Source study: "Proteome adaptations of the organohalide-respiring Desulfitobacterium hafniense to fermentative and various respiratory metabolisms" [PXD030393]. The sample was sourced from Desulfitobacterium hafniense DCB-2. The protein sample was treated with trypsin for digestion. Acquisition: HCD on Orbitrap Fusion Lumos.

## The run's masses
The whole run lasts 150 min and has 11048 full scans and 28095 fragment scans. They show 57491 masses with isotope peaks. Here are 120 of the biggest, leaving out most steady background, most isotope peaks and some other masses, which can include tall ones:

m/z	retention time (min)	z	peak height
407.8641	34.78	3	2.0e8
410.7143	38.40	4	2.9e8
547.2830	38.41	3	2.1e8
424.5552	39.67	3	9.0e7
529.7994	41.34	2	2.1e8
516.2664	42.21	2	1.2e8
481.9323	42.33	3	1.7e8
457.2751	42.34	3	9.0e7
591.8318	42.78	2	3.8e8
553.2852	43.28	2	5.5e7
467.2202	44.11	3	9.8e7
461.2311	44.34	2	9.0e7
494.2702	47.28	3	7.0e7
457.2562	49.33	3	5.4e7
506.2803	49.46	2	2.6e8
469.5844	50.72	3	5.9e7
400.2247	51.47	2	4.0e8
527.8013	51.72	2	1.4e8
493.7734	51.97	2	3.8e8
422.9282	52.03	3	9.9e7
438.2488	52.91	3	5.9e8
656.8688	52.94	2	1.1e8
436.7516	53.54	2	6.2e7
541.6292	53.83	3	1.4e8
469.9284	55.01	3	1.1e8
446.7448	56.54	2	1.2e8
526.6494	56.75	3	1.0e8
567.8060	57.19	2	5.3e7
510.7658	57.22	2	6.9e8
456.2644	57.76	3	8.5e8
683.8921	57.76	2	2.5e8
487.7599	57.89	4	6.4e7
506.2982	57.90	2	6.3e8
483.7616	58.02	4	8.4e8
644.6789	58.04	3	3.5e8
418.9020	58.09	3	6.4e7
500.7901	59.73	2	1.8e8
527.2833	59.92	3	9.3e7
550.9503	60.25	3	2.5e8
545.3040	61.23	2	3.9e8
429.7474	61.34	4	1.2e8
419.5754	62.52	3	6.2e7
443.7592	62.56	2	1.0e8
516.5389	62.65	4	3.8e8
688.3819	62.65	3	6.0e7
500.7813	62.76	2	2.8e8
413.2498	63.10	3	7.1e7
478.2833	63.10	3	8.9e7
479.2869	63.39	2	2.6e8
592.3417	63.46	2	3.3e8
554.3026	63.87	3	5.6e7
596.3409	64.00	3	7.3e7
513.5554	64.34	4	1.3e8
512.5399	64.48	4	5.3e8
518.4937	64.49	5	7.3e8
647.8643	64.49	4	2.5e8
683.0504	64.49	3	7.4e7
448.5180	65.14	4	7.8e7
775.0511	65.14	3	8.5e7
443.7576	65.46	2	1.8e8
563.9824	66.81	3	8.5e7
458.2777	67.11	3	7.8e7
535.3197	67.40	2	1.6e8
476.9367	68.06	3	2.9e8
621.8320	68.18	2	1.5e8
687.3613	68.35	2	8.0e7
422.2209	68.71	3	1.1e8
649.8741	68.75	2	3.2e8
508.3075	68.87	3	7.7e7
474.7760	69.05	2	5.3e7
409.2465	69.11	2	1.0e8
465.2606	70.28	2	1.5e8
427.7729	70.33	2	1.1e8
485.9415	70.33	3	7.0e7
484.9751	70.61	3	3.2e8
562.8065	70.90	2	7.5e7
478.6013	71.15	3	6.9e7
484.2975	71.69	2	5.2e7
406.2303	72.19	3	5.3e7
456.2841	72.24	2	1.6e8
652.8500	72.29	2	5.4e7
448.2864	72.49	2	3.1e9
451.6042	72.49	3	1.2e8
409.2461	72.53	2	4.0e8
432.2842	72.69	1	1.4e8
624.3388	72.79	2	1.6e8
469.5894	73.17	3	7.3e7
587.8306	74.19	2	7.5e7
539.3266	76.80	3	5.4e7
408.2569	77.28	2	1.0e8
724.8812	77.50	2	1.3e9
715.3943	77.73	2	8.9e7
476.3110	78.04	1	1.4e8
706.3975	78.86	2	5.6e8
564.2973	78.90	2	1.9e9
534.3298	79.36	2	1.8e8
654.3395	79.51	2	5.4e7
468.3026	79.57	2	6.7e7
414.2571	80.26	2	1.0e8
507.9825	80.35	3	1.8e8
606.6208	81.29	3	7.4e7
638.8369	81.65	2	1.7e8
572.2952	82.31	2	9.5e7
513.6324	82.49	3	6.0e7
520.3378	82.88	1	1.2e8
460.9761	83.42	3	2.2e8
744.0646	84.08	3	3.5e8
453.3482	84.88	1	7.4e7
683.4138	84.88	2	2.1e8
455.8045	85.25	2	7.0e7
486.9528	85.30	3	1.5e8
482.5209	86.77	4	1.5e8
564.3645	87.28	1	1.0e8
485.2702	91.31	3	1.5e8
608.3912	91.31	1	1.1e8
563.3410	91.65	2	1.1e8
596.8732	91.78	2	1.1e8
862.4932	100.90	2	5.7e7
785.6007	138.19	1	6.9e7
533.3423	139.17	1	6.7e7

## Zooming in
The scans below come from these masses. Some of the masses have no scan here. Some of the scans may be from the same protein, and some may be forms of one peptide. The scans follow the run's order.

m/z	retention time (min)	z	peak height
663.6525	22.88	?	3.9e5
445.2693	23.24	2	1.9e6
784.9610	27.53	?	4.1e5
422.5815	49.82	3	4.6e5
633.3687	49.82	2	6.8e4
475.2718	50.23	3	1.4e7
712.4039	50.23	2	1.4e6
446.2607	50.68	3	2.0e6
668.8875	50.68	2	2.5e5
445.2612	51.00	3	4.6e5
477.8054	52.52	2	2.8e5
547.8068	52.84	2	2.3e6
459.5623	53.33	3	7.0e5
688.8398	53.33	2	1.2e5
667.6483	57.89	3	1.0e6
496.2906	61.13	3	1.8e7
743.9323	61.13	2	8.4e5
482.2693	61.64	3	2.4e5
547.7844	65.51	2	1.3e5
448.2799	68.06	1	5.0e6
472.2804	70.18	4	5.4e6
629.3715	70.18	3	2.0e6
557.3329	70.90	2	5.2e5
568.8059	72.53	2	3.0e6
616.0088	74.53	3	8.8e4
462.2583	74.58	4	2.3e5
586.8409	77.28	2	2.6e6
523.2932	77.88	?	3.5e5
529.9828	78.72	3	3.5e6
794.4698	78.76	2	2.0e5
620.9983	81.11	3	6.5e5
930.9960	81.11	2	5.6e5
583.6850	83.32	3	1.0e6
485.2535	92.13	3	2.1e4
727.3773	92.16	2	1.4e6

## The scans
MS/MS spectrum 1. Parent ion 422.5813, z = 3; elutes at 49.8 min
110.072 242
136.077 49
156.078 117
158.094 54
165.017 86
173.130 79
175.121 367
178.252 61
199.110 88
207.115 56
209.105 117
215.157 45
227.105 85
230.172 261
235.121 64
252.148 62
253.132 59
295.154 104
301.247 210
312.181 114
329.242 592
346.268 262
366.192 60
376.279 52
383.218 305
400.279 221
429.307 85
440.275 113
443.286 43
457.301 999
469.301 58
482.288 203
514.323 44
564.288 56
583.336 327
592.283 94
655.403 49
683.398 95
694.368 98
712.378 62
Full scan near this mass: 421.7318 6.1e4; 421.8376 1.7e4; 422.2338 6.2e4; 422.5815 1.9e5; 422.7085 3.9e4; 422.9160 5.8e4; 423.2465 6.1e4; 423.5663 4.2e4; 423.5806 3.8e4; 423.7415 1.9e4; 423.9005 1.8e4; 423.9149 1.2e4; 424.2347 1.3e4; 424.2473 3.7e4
Interpreted peaks: [(175.12, "y1 +R"), (312.18, "y2 +H"), (383.22, "y3 +A"), (482.29, "y4 +V"), (583.34, "y5 +T"), (712.38, "y6 +E"), (329.24, "b1 +[+229.1629]-V"), (457.30, "b2 +Q"), (683.40, "b4 +PE"), (158.09, "y1-NH3"), (295.15, "y2-NH3"), (366.19, "y3-NH3"), (694.37, "y6-H2O"), (440.28, "b2-NH3"), (301.25, "a1"), (429.31, "a2"), (655.40, "a4"), (199.11, "int(PE-CO)"), (209.11, "int(AH)"), (227.11, "int(PE)"), (110.07, "immonium H"), (230.17, "tag ion")]
Candidate sequences:
1. [+229.1629]-VQPETVAHR | 0.99
Source protein: Putative regulatory protein Dhaf_3895 (Dhaf_3895, B8FSC3)

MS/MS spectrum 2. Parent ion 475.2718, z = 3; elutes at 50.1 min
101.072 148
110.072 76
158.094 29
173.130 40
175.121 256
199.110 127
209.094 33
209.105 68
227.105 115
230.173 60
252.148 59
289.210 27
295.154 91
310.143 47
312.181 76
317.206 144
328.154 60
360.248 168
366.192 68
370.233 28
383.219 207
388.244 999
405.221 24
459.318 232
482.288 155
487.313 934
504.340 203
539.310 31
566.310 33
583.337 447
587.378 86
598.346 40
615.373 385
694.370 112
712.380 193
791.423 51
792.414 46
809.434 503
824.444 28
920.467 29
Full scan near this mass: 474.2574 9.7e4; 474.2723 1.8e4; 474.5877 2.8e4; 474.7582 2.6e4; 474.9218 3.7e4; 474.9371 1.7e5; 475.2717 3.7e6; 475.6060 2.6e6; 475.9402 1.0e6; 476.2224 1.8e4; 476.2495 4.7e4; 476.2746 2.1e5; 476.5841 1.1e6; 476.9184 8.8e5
Against scan 1, the neutral mass is about 158.07 Da heavier. Recurring here: that scan's y1, y2, y3, y4, y5 and y6. Moved by the same mass: that scan's b1 to 487.31 (b3 here), b2 to 615.37 (b4 here).
Interpreted peaks: [(175.12, "y1 +R"), (312.18, "y2 +H"), (383.22, "y3 +A"), (482.29, "y4 +V"), (583.34, "y5 +T"), (712.38, "y6 +E"), (809.43, "y7 +P"), (405.22, "y7++"), (317.21, "b1 +[+229.1629]-S"), (388.24, "b2 +A"), (487.31, "b3 +V"), (615.37, "b4 +Q"), (158.09, "y1-NH3"), (295.15, "y2-NH3"), (366.19, "y3-NH3"), (566.31, "y5-NH3"), (694.37, "y6-H2O"), (791.42, "y7-H2O"), (792.41, "y7-NH3"), (920.47, "y8-NH3"), (370.23, "b2-H2O"), (598.35, "b4-NH3"), (824.44, "b6-NH3"), (289.21, "a1"), (360.25, "a2"), (459.32, "a3"), (587.38, "a4"), (199.11, "int(PE-CO)"), (209.09, "int(PE-H2O)"), (209.11, "int(AH)"), (227.11, "int(PE)"), (310.14, "int(PET-H2O)"), (328.15, "int(PET)"), (101.07, "immonium Q"), (110.07, "immonium H"), (230.17, "tag ion")]
Candidate sequences:
1. [+229.1629]-SAVQPETVAHR | 0.99
Source protein: Putative regulatory protein Dhaf_3895 (Dhaf_3895, B8FSC3)

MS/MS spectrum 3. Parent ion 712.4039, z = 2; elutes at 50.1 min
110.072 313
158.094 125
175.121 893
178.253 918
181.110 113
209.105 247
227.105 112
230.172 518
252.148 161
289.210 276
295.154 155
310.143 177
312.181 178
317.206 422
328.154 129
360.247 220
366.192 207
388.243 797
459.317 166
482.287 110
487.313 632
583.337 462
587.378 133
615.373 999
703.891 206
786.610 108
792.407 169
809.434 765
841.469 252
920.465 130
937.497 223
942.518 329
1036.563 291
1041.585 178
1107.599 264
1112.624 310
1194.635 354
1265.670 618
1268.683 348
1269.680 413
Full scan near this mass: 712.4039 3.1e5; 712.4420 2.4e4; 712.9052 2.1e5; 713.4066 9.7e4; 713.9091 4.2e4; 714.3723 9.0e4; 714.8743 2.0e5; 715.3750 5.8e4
The same neutral mass as scan 2, at another charge and at about the same time. Recurring here: scan 2's b2, b3, b4, y1, y2, y4, y5 and y7.
Interpreted peaks: [(175.12, "y1 +R"), (312.18, "y2 +H"), (482.29, "y4 +VA"), (583.34, "y5 +T"), (809.43, "y7 +PE"), (937.50, "y8 +Q"), (1036.56, "y9 +V"), (1107.60, "y10 +A"), (317.21, "b1 +[+229.1629]-S"), (388.24, "b2 +A"), (487.31, "b3 +V"), (615.37, "b4 +Q"), (841.47, "b6 +PE"), (942.52, "b7 +T"), (1041.59, "b8 +V"), (1112.62, "b9 +A"), (158.09, "y1-NH3"), (295.15, "y2-NH3"), (366.19, "y3-NH3"), (792.41, "y7-NH3"), (920.47, "y8-NH3"), (289.21, "a1"), (360.25, "a2"), (459.32, "a3"), (587.38, "a4"), (703.89, "p-NH3++"), (181.11, "int(AH-CO)"), (209.11, "int(AH)"), (227.11, "int(PE)"), (310.14, "int(PET-H2O)"), (328.15, "int(PET)"), (110.07, "immonium H"), (230.17, "tag ion")]
Candidate sequences:
1. [+229.1629]-SAVQPETVAHR | 0.99
Source protein: Putative regulatory protein Dhaf_3895 (Dhaf_3895, B8FSC3)

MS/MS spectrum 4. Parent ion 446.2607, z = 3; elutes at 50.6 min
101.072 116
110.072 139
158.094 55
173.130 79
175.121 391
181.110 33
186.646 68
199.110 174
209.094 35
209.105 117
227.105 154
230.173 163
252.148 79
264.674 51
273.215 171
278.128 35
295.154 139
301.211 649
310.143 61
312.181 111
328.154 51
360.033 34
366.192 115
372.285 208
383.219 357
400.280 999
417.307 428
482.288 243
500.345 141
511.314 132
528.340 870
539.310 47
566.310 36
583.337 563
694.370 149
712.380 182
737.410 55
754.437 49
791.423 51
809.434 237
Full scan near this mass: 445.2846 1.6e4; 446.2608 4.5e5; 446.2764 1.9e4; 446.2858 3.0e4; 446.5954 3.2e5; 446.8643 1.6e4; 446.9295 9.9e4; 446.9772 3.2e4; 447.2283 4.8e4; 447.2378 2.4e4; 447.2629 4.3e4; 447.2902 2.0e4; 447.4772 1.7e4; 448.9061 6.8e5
Against scan 1, the neutral mass is about 71.04 Da heavier. The peaks in common include scan 1's y1, y2, y3, y4, y5 and y6. Shifted by that mass: scan 1's b1 to 400.28 (b2 here), b2 to 528.34 (b3 here), b4 to 754.44 (b5 here).
Interpreted peaks: [(175.12, "y1 +R"), (312.18, "y2 +H"), (383.22, "y3 +A"), (482.29, "y4 +V"), (583.34, "y5 +T"), (712.38, "y6 +E"), (809.43, "y7 +P"), (301.21, "b1 +[+229.1629]-A"), (400.28, "b2 +V"), (528.34, "b3 +Q"), (754.44, "b5 +PE"), (158.09, "y1-NH3"), (295.15, "y2-NH3"), (366.19, "y3-NH3"), (566.31, "y5-NH3"), (694.37, "y6-H2O"), (791.42, "y7-H2O"), (511.31, "b3-NH3"), (737.41, "b5-NH3"), (273.22, "a1"), (372.29, "a2"), (500.35, "a3"), (181.11, "int(AH-CO)"), (199.11, "int(PE-CO)"), (209.09, "int(PE-H2O)"), (209.11, "int(AH)"), (227.11, "int(PE)"), (310.14, "int(PET-H2O)"), (328.15, "int(PET)"), (101.07, "immonium Q"), (110.07, "immonium H"), (230.17, "tag ion")]
Candidate sequences:
1. [+229.1629]-AVQPETVAHR | 0.99
Source protein: Putative regulatory protein Dhaf_3895 (Dhaf_3895, B8FSC3)

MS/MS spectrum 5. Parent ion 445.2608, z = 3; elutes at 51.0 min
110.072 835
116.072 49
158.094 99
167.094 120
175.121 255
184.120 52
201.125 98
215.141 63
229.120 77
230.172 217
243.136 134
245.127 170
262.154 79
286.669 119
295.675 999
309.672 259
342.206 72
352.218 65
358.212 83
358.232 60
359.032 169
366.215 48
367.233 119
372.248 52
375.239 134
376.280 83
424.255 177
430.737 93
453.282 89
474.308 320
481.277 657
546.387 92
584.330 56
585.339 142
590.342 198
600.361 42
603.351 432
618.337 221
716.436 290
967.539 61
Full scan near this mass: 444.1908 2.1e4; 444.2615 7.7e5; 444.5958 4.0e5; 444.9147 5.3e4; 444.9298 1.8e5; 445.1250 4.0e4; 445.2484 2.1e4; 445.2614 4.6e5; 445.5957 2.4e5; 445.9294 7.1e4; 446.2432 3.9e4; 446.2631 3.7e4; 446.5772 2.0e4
Interpreted peaks: [(175.12, "y1 +R"), (262.15, "y2 +S"), (375.24, "y3 +L"), (474.31, "y4 +V"), (603.35, "y5 +E"), (716.44, "y6 +L"), (967.54, "y9 +GGH"), (367.23, "b1 +[+229.1629]-H"), (184.12, "b1++"), (424.26, "b2 +G"), (481.28, "b3 +G"), (618.34, "b4 +H"), (309.67, "b4++"), (366.22, "b5++ +L"), (430.74, "b6++ +E"), (158.09, "y1-NH3"), (245.13, "y2-NH3"), (358.21, "y3-NH3"), (585.34, "y5-H2O"), (453.28, "a3"), (590.34, "a4"), (201.13, "int(LS)"), (215.14, "int(LE-CO)"), (229.12, "int(EV)"), (243.14, "int(LE)"), (342.21, "int(LEV)"), (110.07, "immonium H"), (230.17, "tag ion")]
Candidate sequences:
1. [+229.1629]-HGGHLEVLSR | 0.99
Source protein: histidine kinase (Dhaf_2230, B8FSQ2)

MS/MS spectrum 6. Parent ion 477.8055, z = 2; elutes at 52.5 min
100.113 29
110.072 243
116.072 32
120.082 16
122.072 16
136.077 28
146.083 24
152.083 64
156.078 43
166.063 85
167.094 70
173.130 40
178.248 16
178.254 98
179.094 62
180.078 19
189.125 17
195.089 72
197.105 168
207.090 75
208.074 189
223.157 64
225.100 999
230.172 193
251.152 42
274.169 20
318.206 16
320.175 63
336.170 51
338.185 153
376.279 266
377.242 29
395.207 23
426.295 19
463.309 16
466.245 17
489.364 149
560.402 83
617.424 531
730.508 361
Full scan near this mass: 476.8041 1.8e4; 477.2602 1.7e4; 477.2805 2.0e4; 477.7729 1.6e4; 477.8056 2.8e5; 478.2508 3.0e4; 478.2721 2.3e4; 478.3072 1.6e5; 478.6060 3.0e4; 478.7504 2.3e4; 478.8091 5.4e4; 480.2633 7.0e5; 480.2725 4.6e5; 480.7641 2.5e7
Interpreted peaks: [(376.28, "y1 +K[+229.1629]"), (489.36, "y2 +L"), (560.40, "y3 +A"), (617.42, "y4 +G"), (730.51, "y5 +L"), (225.10, "b2 +SH"), (338.19, "b3 +L"), (395.21, "b4 +G"), (466.25, "b5 +A"), (207.09, "b2-H2O"), (320.18, "b3-H2O"), (197.11, "a2"), (223.16, "int(HL-CO)"), (251.15, "int(HL)"), (110.07, "immonium H"), (230.17, "tag ion")]
Candidate sequences:
1. SHLGALK[+229.1629] | 0.98
Source protein: Inner-membrane translocator (Dhaf_4924, B8G0I2)

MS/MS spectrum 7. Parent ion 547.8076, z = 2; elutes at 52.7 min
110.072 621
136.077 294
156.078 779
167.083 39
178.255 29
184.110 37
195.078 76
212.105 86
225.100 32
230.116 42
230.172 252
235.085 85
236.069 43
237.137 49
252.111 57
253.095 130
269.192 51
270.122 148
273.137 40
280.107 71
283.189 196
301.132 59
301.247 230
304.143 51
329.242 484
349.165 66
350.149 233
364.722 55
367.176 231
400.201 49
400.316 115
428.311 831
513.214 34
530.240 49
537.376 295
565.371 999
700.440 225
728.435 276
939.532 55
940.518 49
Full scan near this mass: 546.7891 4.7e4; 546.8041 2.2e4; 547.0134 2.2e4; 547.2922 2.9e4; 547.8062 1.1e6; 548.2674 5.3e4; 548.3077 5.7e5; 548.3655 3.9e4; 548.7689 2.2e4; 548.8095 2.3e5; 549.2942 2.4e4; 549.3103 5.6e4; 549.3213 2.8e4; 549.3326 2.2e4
Interpreted peaks: [(156.08, "y1 +H"), (270.12, "y2 +N"), (367.18, "y3 +P"), (530.24, "y4 +Y"), (329.24, "b1 +[+229.1629]-V"), (428.31, "b2 +V"), (565.37, "b3 +H"), (728.44, "b4 +Y"), (364.72, "b4++"), (939.53, "b6 +PN"), (252.11, "y2-H2O"), (253.10, "y2-NH3"), (349.17, "y3-H2O"), (350.15, "y3-NH3"), (513.21, "y4-NH3"), (301.25, "a1"), (400.32, "a2"), (537.38, "a3"), (700.44, "a4"), (184.11, "int(PN-CO)"), (212.11, "int(PN)"), (237.14, "int(VH)"), (273.14, "int(HY-CO)"), (301.13, "int(HY)"), (400.20, "int(VHY)"), (110.07, "immonium H"), (136.08, "immonium Y"), (230.17, "tag ion")]
Candidate sequences:
1. [+229.1629]-VVHYPNH | 0.99
Source protein: Lysine 2,3-aminomutase YodO family protein (Dhaf_1337, B8G275)

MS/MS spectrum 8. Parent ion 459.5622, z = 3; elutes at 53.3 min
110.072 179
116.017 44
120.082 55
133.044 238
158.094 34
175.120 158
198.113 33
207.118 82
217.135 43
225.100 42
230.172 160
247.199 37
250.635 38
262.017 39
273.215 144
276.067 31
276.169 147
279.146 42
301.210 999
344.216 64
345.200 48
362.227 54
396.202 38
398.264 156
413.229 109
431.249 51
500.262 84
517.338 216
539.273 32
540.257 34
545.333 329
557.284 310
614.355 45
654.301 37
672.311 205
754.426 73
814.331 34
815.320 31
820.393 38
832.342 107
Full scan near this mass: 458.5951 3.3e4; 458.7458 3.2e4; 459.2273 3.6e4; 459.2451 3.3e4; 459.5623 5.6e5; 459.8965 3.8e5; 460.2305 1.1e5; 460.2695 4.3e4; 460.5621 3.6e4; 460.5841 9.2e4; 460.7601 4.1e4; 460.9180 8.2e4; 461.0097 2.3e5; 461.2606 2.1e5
Interpreted peaks: [(175.12, "y1 +R"), (276.17, "y2 +T"), (413.23, "y3 +H"), (207.12, "y3++"), (500.26, "y4 +S"), (250.64, "y4++"), (557.28, "y5 +G"), (279.15, "y5++"), (672.31, "y6 +D"), (832.34, "y7 +C[+57.0215]"), (301.21, "b1 +[+229.1629]-A"), (398.26, "b2 +P"), (545.33, "b3 +F"), (820.39, "b5 +C[+57.0215]D"), (158.09, "y1-NH3"), (396.20, "y3-NH3"), (198.11, "y3-H2O++"), (539.27, "y5-H2O"), (540.26, "y5-NH3"), (654.30, "y6-H2O"), (814.33, "y7-H2O"), (815.32, "y7-NH3"), (273.22, "a1"), (517.34, "a3"), (225.10, "int(SH)"), (276.07, "int(C[+57.0215]D)"), (110.07, "immonium H"), (120.08, "immonium F"), (133.04, "immonium C(cam)"), (230.17, "tag ion")]
Candidate sequences:
1. [+229.1629]-APFC[+57.0215]DGSHTR | 0.99
Source protein: Zinc finger CDGSH-type domain protein (Dhaf_0591, B8FV11)

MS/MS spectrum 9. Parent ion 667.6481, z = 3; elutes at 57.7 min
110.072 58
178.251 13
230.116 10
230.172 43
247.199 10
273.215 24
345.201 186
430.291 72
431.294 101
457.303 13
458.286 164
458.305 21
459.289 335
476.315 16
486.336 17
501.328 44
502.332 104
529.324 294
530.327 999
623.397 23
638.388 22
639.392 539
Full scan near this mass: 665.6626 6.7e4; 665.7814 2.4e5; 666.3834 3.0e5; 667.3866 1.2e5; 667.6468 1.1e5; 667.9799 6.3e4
Interpreted peaks: -
Candidate sequences: unassigned

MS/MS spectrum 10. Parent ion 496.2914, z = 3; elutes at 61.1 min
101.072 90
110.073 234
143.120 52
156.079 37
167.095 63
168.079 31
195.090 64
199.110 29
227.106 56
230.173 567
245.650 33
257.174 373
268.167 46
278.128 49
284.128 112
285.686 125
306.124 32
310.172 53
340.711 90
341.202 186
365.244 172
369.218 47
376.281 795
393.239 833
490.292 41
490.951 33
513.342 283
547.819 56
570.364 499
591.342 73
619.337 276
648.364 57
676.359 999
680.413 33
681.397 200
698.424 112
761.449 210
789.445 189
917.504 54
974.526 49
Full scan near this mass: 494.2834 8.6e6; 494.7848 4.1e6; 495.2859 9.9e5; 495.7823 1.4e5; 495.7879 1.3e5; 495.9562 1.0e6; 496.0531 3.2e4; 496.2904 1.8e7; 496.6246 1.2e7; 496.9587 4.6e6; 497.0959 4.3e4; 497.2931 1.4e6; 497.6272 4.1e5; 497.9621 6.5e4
Interpreted peaks: [(376.28, "y1 +K[+229.1629]"), (513.34, "y2 +H"), (257.17, "y2++"), (570.36, "y3 +G"), (285.69, "y3++"), (698.42, "y4 +Q"), (547.82, "y8++"), (393.24, "b1 +[+229.1629]-Y"), (490.29, "b2 +P"), (619.34, "b3 +E"), (676.36, "b4 +G"), (789.45, "b5 +I"), (917.50, "b6 +Q"), (974.53, "b7 +G"), (680.41, "y4-H2O"), (681.40, "y4-NH3"), (341.20, "y4-NH3++"), (365.24, "a1"), (591.34, "a3"), (648.36, "a4"), (761.45, "a5"), (167.10, "int(GH-CO)"), (195.09, "int(GH)"), (199.11, "int(PE-CO)"), (227.11, "int(PE)"), (284.13, "int(PEG)"), (101.07, "immonium Q"), (110.07, "immonium H"), (230.17, "tag ion")]
Candidate sequences:
1. [+229.1629]-YPEGIQGHK[+229.1629] | 0.99
Source protein: Methylated DNA-protein cysteine methyltransferase (Dhaf_2320, B8FTB7)

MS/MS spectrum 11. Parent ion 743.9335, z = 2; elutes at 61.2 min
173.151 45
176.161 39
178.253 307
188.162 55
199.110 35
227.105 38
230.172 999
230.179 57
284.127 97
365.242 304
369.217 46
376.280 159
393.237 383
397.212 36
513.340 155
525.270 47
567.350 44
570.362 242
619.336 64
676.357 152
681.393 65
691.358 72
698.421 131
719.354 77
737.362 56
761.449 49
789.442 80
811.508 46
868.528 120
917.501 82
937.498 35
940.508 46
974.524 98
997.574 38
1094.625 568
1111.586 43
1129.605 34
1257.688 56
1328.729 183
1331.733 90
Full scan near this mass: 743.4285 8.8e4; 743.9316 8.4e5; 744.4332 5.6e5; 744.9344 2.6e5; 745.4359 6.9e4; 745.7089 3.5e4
The same neutral mass as scan 10, in a different charge state and at about the same time. Recurring here: that scan's b4, b5, b6, b7, y1, y2, y3 and y4.
Interpreted peaks: [(376.28, "y1 +K[+229.1629]"), (513.34, "y2 +H"), (570.36, "y3 +G"), (698.42, "y4 +Q"), (811.51, "y5 +I"), (868.53, "y6 +G"), (997.57, "y7 +E"), (1094.63, "y8 +P"), (393.24, "b1 +[+229.1629]-Y"), (619.34, "b3 +PE"), (676.36, "b4 +G"), (789.44, "b5 +I"), (917.50, "b6 +Q"), (974.52, "b7 +G"), (1111.59, "b8 +H"), (681.39, "y4-NH3"), (365.24, "a1"), (761.45, "a5"), (199.11, "int(PE-CO)"), (227.11, "int(PE)"), (284.13, "int(PEG)"), (397.21, "int(PEGI)"), (525.27, "int(PEGIQ)"), (230.17, "tag ion")]
Candidate sequences:
1. [+229.1629]-YPEGIQGHK[+229.1629] | 0.99
Source protein: Methylated DNA-protein cysteine methyltransferase (Dhaf_2320, B8FTB7)

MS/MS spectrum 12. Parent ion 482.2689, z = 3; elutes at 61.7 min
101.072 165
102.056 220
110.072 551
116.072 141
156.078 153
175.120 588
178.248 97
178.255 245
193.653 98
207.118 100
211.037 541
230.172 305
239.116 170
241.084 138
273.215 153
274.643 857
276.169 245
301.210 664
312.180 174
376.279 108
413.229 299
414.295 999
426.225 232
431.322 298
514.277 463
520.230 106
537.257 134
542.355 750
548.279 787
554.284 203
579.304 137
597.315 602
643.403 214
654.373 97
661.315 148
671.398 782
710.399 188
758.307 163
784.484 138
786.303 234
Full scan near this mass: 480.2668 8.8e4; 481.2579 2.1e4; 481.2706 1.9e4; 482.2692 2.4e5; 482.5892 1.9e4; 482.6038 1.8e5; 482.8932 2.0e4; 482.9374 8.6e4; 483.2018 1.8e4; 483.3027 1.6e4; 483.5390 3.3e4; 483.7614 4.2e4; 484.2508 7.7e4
Interpreted peaks: [(175.12, "y1 +R"), (276.17, "y2 +T"), (413.23, "y3 +H"), (207.12, "y3++"), (514.28, "y4 +T"), (661.32, "y5 +M[+15.9949]"), (301.21, "b1 +[+229.1629]-A"), (414.30, "b2 +I"), (542.36, "b3 +Q"), (671.40, "b4 +E"), (784.48, "b5 +L"), (597.32, "y5-CH4SO"), (710.40, "y6-CH4SO"), (654.37, "b4-NH3"), (273.22, "a1"), (643.40, "a4"), (239.12, "int(TH)"), (101.07, "immonium Q"), (102.06, "immonium E"), (110.07, "immonium H"), (230.17, "tag ion")]
Candidate sequences:
1. [+229.1629]-AIQELM[+15.9949]THTR | 0.99
Source protein: Uncharacterized protein (Dhaf_3936, B8FSG2)

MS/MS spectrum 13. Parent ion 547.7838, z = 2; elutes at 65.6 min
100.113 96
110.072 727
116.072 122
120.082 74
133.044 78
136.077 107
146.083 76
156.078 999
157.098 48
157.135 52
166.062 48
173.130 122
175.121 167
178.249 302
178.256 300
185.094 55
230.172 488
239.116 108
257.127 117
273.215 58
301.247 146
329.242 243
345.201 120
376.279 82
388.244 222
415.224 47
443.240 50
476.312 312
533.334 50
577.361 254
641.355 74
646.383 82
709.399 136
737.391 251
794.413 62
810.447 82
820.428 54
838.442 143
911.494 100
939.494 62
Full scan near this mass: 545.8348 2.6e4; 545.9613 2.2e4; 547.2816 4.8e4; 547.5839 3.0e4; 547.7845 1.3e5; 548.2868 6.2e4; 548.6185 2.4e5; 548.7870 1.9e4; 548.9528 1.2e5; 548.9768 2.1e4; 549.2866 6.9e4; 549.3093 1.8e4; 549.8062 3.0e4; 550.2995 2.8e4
Interpreted peaks: [(156.08, "y1 +H"), (257.13, "y2 +T"), (329.24, "b1 +[+229.1629]-V"), (476.31, "b2 +F"), (577.36, "b3 +T"), (737.39, "b4 +C[+57.0215]"), (838.44, "b5 +T"), (939.49, "b6 +T"), (239.12, "y2-H2O"), (820.43, "b5-H2O"), (301.25, "a1"), (709.40, "a4"), (810.45, "a5"), (911.49, "a6"), (110.07, "immonium H"), (120.08, "immonium F"), (133.04, "immonium C(cam)"), (230.17, "tag ion")]
Candidate sequences:
1. [+229.1629]-VFTC[+57.0215]TTH | 0.99
Source protein: Dihydroorotase, multifunctional complex type (Dhaf_1798, B8FQF4)

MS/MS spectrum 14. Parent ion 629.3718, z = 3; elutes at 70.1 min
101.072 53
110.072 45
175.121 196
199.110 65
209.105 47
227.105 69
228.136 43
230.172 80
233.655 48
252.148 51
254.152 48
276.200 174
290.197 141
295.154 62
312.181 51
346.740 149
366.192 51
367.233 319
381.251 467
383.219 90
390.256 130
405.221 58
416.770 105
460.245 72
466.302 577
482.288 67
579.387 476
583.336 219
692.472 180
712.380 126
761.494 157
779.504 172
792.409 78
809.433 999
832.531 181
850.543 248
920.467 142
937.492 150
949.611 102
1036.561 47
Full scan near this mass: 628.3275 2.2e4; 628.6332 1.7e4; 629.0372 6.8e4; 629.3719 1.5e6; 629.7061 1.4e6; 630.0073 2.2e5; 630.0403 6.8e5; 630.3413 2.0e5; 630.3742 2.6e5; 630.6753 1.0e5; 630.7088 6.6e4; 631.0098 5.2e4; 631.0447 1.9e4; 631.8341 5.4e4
Compared with scan 2, this peptide measures about 462.30 Da heavier. Shared peaks include scan 2's y1, y2, y3, y4, y5, y6, y7 and y7++. Shifted by that mass: scan 2's b1 to 779.50 (b5 here), b2 to 850.54 (b6 here), b3 to 949.61 (b7 here).
Interpreted peaks: [(175.12, "y1 +R"), (312.18, "y2 +H"), (383.22, "y3 +A"), (482.29, "y4 +V"), (583.34, "y5 +T"), (712.38, "y6 +E"), (809.43, "y7 +P"), (405.22, "y7++"), (937.49, "y8 +Q"), (1036.56, "y9 +V"), (367.23, "b1 +[+229.1629]-H"), (466.30, "b2 +V"), (233.66, "b2++"), (579.39, "b3 +I"), (290.20, "b3++"), (692.47, "b4 +L"), (346.74, "b4++"), (779.50, "b5 +S"), (390.26, "b5++"), (850.54, "b6 +A"), (949.61, "b7 +V"), (295.15, "y2-NH3"), (366.19, "y3-NH3"), (792.41, "y7-NH3"), (920.47, "y8-NH3"), (460.25, "y8-H2O++"), (761.49, "b5-H2O"), (381.25, "b5-H2O++"), (832.53, "b6-H2O"), (416.77, "b6-H2O++"), (199.11, "int(PE-CO)"), (209.11, "int(AH)"), (227.11, "int(PE)"), (228.14, "int(VQ)"), (101.07, "immonium Q"), (110.07, "immonium H"), (230.17, "tag ion")]
Candidate sequences:
1. [+229.1629]-HVILSAVQPETVAHR | 0.99
Source protein: Putative regulatory protein Dhaf_3895 (Dhaf_3895, B8FSC3)

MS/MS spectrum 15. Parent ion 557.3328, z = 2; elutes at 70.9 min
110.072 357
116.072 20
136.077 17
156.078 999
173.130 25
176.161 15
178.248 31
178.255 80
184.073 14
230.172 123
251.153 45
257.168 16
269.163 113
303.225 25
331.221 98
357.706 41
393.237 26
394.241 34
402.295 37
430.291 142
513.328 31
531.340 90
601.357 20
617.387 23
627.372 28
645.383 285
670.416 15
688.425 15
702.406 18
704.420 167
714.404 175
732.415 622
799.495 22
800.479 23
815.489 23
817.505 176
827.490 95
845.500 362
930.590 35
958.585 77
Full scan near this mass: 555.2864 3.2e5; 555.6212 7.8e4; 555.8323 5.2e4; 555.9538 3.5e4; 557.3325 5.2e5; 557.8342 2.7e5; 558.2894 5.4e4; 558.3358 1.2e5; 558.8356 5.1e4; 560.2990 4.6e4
Interpreted peaks: [(156.08, "y1 +H"), (269.16, "y2 +I"), (331.22, "b1 +[+229.1629]-T"), (430.29, "b2 +V"), (531.34, "b3 +T"), (645.38, "b4 +N"), (732.42, "b5 +S"), (845.50, "b6 +L"), (958.59, "b7 +I"), (251.15, "y2-H2O"), (513.33, "b3-H2O"), (627.37, "b4-H2O"), (714.40, "b5-H2O"), (827.49, "b6-H2O"), (303.23, "a1"), (402.30, "a2"), (617.39, "a4"), (704.42, "a5"), (817.51, "a6"), (930.59, "a7"), (110.07, "immonium H"), (230.17, "tag ion")]
Candidate sequences:
1. [+229.1629]-TVTNSLIH | 0.99
Source protein: Ppx/GppA phosphatase (Dhaf_2105, B8FS03)

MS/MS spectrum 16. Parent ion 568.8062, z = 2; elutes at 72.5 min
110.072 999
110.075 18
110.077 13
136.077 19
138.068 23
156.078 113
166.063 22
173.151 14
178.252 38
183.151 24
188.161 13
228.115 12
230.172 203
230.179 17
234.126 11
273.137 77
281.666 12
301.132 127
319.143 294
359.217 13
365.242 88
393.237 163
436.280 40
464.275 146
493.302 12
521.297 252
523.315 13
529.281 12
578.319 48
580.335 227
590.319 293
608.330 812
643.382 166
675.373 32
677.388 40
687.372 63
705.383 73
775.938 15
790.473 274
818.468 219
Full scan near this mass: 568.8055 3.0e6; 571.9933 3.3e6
Interpreted peaks: [(319.14, "y2 +HY"), (529.28, "y4 +PI"), (393.24, "b1 +[+229.1629]-Y"), (464.28, "b2 +A"), (521.30, "b3 +G"), (608.33, "b4 +S"), (705.38, "b5 +P"), (818.47, "b6 +I"), (301.13, "y2-H2O"), (590.32, "b4-H2O"), (687.37, "b5-H2O"), (365.24, "a1"), (436.28, "a2"), (493.30, "a3"), (580.34, "a4"), (677.39, "a5"), (790.47, "a6"), (110.07, "immonium H"), (136.08, "immonium Y"), (230.17, "tag ion")]
Candidate sequences:
1. [+229.1629]-YAGSPIHY | 0.98
Source protein: Nuclease SbcCD subunit D (sbcD, B8FW37)

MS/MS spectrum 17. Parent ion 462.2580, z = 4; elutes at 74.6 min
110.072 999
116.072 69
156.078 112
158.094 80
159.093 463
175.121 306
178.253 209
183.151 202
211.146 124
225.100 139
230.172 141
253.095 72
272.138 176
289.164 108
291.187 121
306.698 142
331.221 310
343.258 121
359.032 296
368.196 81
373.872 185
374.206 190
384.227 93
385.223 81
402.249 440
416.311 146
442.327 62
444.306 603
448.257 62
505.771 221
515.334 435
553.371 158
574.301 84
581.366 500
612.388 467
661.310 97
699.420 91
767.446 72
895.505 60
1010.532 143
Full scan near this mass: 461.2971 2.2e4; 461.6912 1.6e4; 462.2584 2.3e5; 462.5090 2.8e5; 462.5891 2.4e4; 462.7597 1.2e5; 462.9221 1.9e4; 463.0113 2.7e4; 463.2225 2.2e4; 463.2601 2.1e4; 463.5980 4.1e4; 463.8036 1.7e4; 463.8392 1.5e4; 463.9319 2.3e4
Interpreted peaks: [(175.12, "y1 +R"), (289.16, "y2 +N"), (402.25, "y3 +L"), (515.33, "y4 +L"), (612.39, "y5 +P"), (306.70, "y5++"), (699.42, "y6 +S"), (331.22, "b1 +[+229.1629]-T"), (444.31, "b2 +I"), (581.37, "b3 +H"), (291.19, "b3++"), (767.45, "b4 +W"), (384.23, "b4++"), (895.51, "b5 +Q"), (448.26, "b5++"), (1010.53, "b6 +D"), (505.77, "b6++"), (574.30, "b7++ +H"), (158.09, "y1-NH3"), (272.14, "y2-NH3"), (385.22, "y3-NH3"), (416.31, "a2"), (553.37, "a3"), (183.15, "int(PL-CO)"), (211.15, "int(PL)"), (225.10, "int(HS)"), (253.10, "int(DH)"), (110.07, "immonium H"), (159.09, "immonium W"), (230.17, "tag ion")]
Candidate sequences:
1. [+229.1629]-TIHWQDHSPLLNR | 0.99
Source protein: Methyltransferase type 11 (Dhaf_3142, B8G0A4)

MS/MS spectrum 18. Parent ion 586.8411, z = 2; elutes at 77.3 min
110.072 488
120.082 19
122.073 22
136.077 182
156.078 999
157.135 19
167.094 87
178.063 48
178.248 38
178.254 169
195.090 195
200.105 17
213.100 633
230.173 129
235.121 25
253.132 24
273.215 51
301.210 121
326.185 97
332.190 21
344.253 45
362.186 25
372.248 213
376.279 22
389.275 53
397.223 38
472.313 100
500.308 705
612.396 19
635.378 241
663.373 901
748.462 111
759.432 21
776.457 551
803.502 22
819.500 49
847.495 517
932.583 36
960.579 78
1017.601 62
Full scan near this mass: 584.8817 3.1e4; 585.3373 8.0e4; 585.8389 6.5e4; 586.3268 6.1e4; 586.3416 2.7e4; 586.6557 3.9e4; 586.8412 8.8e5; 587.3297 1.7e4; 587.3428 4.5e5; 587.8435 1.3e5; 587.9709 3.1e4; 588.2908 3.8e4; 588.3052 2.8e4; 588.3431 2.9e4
Interpreted peaks: [(156.08, "y1 +H"), (213.10, "y2 +G"), (326.19, "y3 +L"), (397.22, "y4 +A"), (301.21, "b1 +[+229.1629]-A"), (372.25, "b2 +A"), (500.31, "b3 +Q"), (663.37, "b4 +Y"), (776.46, "b5 +I"), (847.50, "b6 +A"), (960.58, "b7 +L"), (1017.60, "b8 +G"), (195.09, "y2-H2O"), (759.43, "b5-NH3"), (273.22, "a1"), (344.25, "a2"), (472.31, "a3"), (635.38, "a4"), (748.46, "a5"), (819.50, "a6"), (932.58, "a7"), (200.11, "int(AQ)"), (110.07, "immonium H"), (136.08, "immonium Y"), (230.17, "tag ion")]
Candidate sequences:
1. [+229.1629]-AAQYIALGH | 0.99
Source protein: Nuclease SbcCD subunit D (sbcD, B8FW37)

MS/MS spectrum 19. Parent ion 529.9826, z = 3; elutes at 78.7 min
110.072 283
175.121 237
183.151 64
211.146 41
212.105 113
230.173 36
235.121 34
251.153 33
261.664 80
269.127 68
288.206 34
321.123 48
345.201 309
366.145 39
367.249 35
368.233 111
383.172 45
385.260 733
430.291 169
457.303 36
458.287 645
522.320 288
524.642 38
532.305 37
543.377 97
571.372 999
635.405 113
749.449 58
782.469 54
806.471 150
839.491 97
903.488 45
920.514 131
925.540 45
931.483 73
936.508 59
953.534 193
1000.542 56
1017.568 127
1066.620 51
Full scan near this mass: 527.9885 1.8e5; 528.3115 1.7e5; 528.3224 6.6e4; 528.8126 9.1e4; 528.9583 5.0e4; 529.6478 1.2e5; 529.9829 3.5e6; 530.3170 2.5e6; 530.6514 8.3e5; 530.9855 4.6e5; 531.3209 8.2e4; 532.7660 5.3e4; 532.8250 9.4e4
Interpreted peaks: [(175.12, "y1 +R"), (288.21, "y2 +I"), (385.26, "y3 +P"), (522.32, "y4 +H"), (261.66, "y4++"), (635.41, "y5 +L"), (749.45, "y6 +N"), (806.47, "y7 +G"), (920.51, "y8 +N"), (1017.57, "y9 +P"), (345.20, "b1 +[+229.1629]-D"), (458.29, "b2 +I"), (571.37, "b3 +L"), (782.47, "b5 +PN"), (839.49, "b6 +G"), (953.53, "b7 +N"), (1066.62, "b8 +L"), (367.25, "y3-H2O"), (368.23, "y3-NH3"), (903.49, "y8-NH3"), (1000.54, "y9-NH3"), (936.51, "b7-NH3"), (430.29, "a2"), (543.38, "a3"), (925.54, "a7"), (183.15, "int(LP-CO)"), (211.15, "int(LP)"), (212.11, "int(PN)"), (235.12, "int(HP)"), (251.15, "int(LH)"), (269.13, "int(PNG)"), (383.17, "int(PNGN)"), (110.07, "immonium H"), (230.17, "tag ion")]
Candidate sequences:
1. [+229.1629]-DILPNGNLHPIR | 0.99
Source protein: Ppx/GppA phosphatase (Dhaf_2105, B8FS03)

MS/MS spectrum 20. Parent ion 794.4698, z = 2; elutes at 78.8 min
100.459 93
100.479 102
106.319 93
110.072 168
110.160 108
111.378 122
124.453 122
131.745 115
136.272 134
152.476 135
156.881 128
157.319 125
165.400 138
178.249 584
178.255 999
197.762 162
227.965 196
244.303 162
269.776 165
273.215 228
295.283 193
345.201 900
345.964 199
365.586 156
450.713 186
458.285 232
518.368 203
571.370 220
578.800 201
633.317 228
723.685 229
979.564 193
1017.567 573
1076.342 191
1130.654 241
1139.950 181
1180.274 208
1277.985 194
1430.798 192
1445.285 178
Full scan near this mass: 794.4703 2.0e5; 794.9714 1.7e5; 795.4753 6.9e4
The same neutral mass as scan 19, at another charge and at about the same time. Recurring here: scan 19's b1, b2, b3 and y9.
Interpreted peaks: [(1017.57, "y9"), (1130.65, "y10 +L"), (345.20, "b1 +[+229.1629]-D"), (458.29, "b2 +I"), (571.37, "b3 +L"), (633.32, "int(PNGNLH)"), (110.07, "immonium H")]
Candidate sequences:
1. [+229.1629]-DILPNGNLHPIR | 0.90
Source protein: Ppx/GppA phosphatase (Dhaf_2105, B8FS03)

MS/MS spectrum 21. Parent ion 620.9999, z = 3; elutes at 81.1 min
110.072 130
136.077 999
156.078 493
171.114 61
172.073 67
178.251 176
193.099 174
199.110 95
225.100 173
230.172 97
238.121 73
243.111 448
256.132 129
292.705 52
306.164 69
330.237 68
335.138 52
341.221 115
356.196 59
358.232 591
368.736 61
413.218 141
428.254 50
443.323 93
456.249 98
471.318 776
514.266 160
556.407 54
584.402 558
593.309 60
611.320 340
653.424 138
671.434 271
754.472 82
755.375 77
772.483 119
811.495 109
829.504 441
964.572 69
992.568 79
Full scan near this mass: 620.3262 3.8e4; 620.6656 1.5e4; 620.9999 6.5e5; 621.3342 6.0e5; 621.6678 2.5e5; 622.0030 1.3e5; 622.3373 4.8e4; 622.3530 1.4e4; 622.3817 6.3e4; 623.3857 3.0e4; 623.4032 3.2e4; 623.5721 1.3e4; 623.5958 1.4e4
Interpreted peaks: [(156.08, "y1 +H"), (243.11, "y2 +S"), (356.20, "y3 +L"), (413.22, "y4 +G"), (514.27, "y5 +T"), (611.32, "y6 +P"), (306.16, "y6++"), (755.38, "y8 +GS"), (358.23, "b1 +[+229.1629]-Q"), (471.32, "b2 +I"), (584.40, "b3 +L"), (671.43, "b4 +S"), (772.48, "b5 +T"), (829.50, "b6 +G"), (992.57, "b7 +Y"), (225.10, "y2-H2O"), (593.31, "y6-H2O"), (653.42, "b4-H2O"), (754.47, "b5-H2O"), (811.50, "b6-H2O"), (330.24, "a1"), (443.32, "a2"), (556.41, "a3"), (964.57, "a7"), (171.11, "int(GL)"), (172.07, "int(NG)"), (199.11, "int(PT)"), (238.12, "int(PTG-H2O)"), (256.13, "int(PTG)"), (335.14, "int(GYN)"), (456.25, "int(PTGLS)"), (110.07, "immonium H"), (136.08, "immonium Y"), (230.17, "tag ion")]
Candidate sequences:
1. [+229.1629]-QILSTGYNGSPTGLSH | 0.99
Source protein: CMP/dCMP deaminase zinc-binding (Dhaf_4824, B8FZ67)

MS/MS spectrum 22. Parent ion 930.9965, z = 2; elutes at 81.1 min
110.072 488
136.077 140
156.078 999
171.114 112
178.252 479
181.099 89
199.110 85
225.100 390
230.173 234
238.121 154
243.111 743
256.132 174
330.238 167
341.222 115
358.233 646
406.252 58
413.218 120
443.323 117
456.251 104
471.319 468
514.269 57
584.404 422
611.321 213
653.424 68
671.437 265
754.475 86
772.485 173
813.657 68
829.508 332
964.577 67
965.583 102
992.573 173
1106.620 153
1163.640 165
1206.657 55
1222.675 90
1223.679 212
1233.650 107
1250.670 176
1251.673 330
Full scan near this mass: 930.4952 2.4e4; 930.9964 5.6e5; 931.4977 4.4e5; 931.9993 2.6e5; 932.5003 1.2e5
The same neutral mass as scan 21, in a different charge state and at about the same time. Recurring here: that scan's b5, b6, b7, y1, y2, y4, y5 and y6.
Interpreted peaks: [(156.08, "y1 +H"), (243.11, "y2 +S"), (413.22, "y4 +GL"), (514.27, "y5 +T"), (611.32, "y6 +P"), (358.23, "b1 +[+229.1629]-Q"), (471.32, "b2 +I"), (584.40, "b3 +L"), (671.44, "b4 +S"), (772.49, "b5 +T"), (829.51, "b6 +G"), (992.57, "b7 +Y"), (1106.62, "b8 +N"), (1163.64, "b9 +G"), (1250.67, "b10 +S"), (225.10, "y2-H2O"), (653.42, "b4-H2O"), (754.48, "b5-H2O"), (1233.65, "b10-NH3"), (330.24, "a1"), (443.32, "a2"), (964.58, "a7"), (1222.68, "a10"), (171.11, "int(GL)"), (181.10, "int(PT-H2O)"), (199.11, "int(PT)"), (238.12, "int(PTG-H2O)"), (256.13, "int(PTG)"), (456.25, "int(PTGLS)"), (110.07, "immonium H"), (136.08, "immonium Y"), (230.17, "tag ion")]
Candidate sequences:
1. [+229.1629]-QILSTGYNGSPTGLSH | 0.99
Source protein: CMP/dCMP deaminase zinc-binding (Dhaf_4824, B8FZ67)

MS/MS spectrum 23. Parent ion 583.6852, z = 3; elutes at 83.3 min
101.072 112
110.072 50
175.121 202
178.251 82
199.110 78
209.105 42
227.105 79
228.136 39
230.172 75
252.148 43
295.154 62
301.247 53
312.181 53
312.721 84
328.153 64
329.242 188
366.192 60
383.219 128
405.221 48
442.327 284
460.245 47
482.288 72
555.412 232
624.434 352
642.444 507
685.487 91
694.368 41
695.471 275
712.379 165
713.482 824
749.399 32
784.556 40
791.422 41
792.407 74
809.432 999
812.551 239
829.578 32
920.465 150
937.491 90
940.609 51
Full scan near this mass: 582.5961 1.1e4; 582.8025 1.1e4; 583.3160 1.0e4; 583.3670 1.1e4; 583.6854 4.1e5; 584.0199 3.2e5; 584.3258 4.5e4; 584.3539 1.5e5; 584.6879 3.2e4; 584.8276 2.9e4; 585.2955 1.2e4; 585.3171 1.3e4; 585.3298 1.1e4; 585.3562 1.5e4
Against scan 14, the neutral mass is about 137.06 Da lighter. The peaks in common include that scan's y1, y2, y3, y4, y6, y7, y7++ and y8. Shifted by that mass: that scan's b2 to 329.24 (b1 here), b3 to 442.33 (b2 here), b4 to 555.41 (b3 here), b5 to 642.44 (b4 here), b6 to 713.48 (b5 here).
Interpreted peaks: [(175.12, "y1 +R"), (312.18, "y2 +H"), (383.22, "y3 +A"), (482.29, "y4 +V"), (712.38, "y6 +ET"), (809.43, "y7 +P"), (405.22, "y7++"), (937.49, "y8 +Q"), (329.24, "b1 +[+229.1629]-V"), (442.33, "b2 +I"), (555.41, "b3 +L"), (642.44, "b4 +S"), (713.48, "b5 +A"), (812.55, "b6 +V"), (940.61, "b7 +Q"), (295.15, "y2-NH3"), (366.19, "y3-NH3"), (694.37, "y6-H2O"), (791.42, "y7-H2O"), (792.41, "y7-NH3"), (920.47, "y8-NH3"), (460.25, "y8-H2O++"), (624.43, "b4-H2O"), (695.47, "b5-H2O"), (301.25, "a1"), (685.49, "a5"), (784.56, "a6"), (199.11, "int(PE-CO)"), (209.11, "int(AH)"), (227.11, "int(PE)"), (228.14, "int(VQ)"), (328.15, "int(PET)"), (101.07, "immonium Q"), (110.07, "immonium H"), (230.17, "tag ion")]
Candidate sequences:
1. [+229.1629]-VILSAVQPETVAHR | 0.99
Source protein: Putative regulatory protein Dhaf_3895 (Dhaf_3895, B8FSC3)

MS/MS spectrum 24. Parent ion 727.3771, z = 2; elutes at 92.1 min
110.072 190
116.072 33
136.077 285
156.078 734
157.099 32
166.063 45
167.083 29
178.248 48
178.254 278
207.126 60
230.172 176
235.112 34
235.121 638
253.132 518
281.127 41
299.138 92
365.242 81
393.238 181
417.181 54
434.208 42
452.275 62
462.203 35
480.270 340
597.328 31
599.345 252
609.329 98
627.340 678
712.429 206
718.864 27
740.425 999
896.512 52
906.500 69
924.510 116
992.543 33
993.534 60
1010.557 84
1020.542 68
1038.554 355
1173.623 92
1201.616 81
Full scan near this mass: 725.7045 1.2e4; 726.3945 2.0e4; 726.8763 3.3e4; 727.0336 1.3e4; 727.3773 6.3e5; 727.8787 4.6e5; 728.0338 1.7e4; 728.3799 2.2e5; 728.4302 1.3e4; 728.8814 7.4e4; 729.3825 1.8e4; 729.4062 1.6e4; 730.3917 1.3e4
Interpreted peaks: [(156.08, "y1 +H"), (253.13, "y2 +P"), (393.24, "b1 +[+229.1629]-Y"), (480.27, "b2 +S"), (627.34, "b3 +F"), (740.43, "b4 +L"), (924.51, "b6 +PS"), (1038.55, "b7 +N"), (1201.62, "b8 +Y"), (235.12, "y2-H2O"), (609.33, "b3-H2O"), (906.50, "b6-H2O"), (1020.54, "b7-H2O"), (365.24, "a1"), (452.28, "a2"), (599.35, "a3"), (712.43, "a4"), (896.51, "a6"), (1010.56, "a7"), (1173.62, "a8"), (718.86, "p-NH3++"), (235.11, "int(SF)"), (281.13, "int(PSN-H2O)"), (299.14, "int(PSN)"), (462.20, "int(PSNY)"), (110.07, "immonium H"), (136.08, "immonium Y"), (230.17, "tag ion")]
Candidate sequences:
1. [+229.1629]-YSFLPSNYPH | 0.99
Source protein: Cytoplasmic chaperone TorD family protein (Dhaf_4691, B8FXT7)

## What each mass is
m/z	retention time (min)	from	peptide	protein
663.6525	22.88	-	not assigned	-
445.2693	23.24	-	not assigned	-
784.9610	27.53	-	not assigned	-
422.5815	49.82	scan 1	[+229.1629]-VQPETVAHR	Dhaf_3895
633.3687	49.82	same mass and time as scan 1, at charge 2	[+229.1629]-VQPETVAHR	Dhaf_3895
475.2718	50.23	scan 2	[+229.1629]-SAVQPETVAHR	Dhaf_3895
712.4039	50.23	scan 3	[+229.1629]-SAVQPETVAHR	Dhaf_3895
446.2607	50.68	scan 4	[+229.1629]-AVQPETVAHR	Dhaf_3895
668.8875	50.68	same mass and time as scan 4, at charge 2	[+229.1629]-AVQPETVAHR	Dhaf_3895
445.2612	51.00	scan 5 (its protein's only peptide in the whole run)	[+229.1629]-HGGHLEVLSR	histidine kinase (B8FSQ2) (rests on one peptide)
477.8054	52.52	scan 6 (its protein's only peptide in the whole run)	SHLGALK[+229.1629]	Inner-membrane translocator (B8G0I2) (rests on one peptide)
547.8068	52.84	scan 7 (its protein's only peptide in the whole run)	[+229.1629]-VVHYPNH	Lysine 2,3-aminomutase YodO family protein (B8G275) (rests on one peptide)
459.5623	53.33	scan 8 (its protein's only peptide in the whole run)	[+229.1629]-APFC[+57.0215]DGSHTR	Zinc finger CDGSH-type domain protein (B8FV11) (rests on one peptide)
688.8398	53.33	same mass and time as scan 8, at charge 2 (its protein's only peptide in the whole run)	[+229.1629]-APFC[+57.0215]DGSHTR	Zinc finger CDGSH-type domain protein (B8FV11) (rests on one peptide)
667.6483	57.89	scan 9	not assigned	-
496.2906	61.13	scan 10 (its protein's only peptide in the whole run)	[+229.1629]-YPEGIQGHK[+229.1629]	Methylated DNA-protein cysteine methyltransferase (B8FTB7) (rests on one peptide)
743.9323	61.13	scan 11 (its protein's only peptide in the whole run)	[+229.1629]-YPEGIQGHK[+229.1629]	Methylated DNA-protein cysteine methyltransferase (B8FTB7) (rests on one peptide)
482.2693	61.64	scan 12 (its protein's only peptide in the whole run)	[+229.1629]-AIQELM[+15.9949]THTR	Uncharacterized protein (B8FSG2) (rests on one peptide)
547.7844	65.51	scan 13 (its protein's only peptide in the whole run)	[+229.1629]-VFTC[+57.0215]TTH	Dihydroorotase, multifunctional complex type (B8FQF4) (rests on one peptide)
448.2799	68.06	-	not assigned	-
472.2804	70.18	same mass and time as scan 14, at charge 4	[+229.1629]-HVILSAVQPETVAHR	Dhaf_3895
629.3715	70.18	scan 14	[+229.1629]-HVILSAVQPETVAHR	Dhaf_3895
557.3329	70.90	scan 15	[+229.1629]-TVTNSLIH	Ppx/GppA phosphatase (B8FS03)
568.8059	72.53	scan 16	[+229.1629]-YAGSPIHY	sbcD
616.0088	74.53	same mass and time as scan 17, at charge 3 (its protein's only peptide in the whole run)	[+229.1629]-TIHWQDHSPLLNR	Methyltransferase type 11 (B8G0A4) (rests on one peptide)
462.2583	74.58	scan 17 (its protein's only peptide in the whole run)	[+229.1629]-TIHWQDHSPLLNR	Methyltransferase type 11 (B8G0A4) (rests on one peptide)
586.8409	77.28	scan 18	[+229.1629]-AAQYIALGH	sbcD
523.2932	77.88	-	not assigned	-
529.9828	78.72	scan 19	[+229.1629]-DILPNGNLHPIR	Ppx/GppA phosphatase (B8FS03)
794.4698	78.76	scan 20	[+229.1629]-DILPNGNLHPIR	Ppx/GppA phosphatase (B8FS03)
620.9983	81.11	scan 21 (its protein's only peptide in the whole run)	[+229.1629]-QILSTGYNGSPTGLSH	CMP/dCMP deaminase zinc-binding (B8FZ67) (rests on one peptide)
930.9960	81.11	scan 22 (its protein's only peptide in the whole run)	[+229.1629]-QILSTGYNGSPTGLSH	CMP/dCMP deaminase zinc-binding (B8FZ67) (rests on one peptide)
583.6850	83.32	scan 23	[+229.1629]-VILSAVQPETVAHR	Dhaf_3895
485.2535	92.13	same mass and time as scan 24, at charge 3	[+229.1629]-YSFLPSNYPH	Cytoplasmic chaperone TorD family protein (B8FXT7)
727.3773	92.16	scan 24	[+229.1629]-YSFLPSNYPH	Cytoplasmic chaperone TorD family protein (B8FXT7)

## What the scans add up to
- Scans 1, 2, 3, 4, 14 and 23: 5 peptides of Putative regulatory protein Dhaf_3895 (Dhaf_3895, B8FSC3). These scans cover residues 62-76 of its 91 residues.
- Scans 15, 19 and 20: 2 peptides of Ppx/GppA phosphatase (Dhaf_2105, B8FS03). These scans cover residues 42-53 and 180-187 of its 497 residues.
- Scans 16 and 18: 2 peptides of Nuclease SbcCD subunit D (sbcD, B8FW37). These scans cover residues 228-236 and 252-259 of its 409 residues.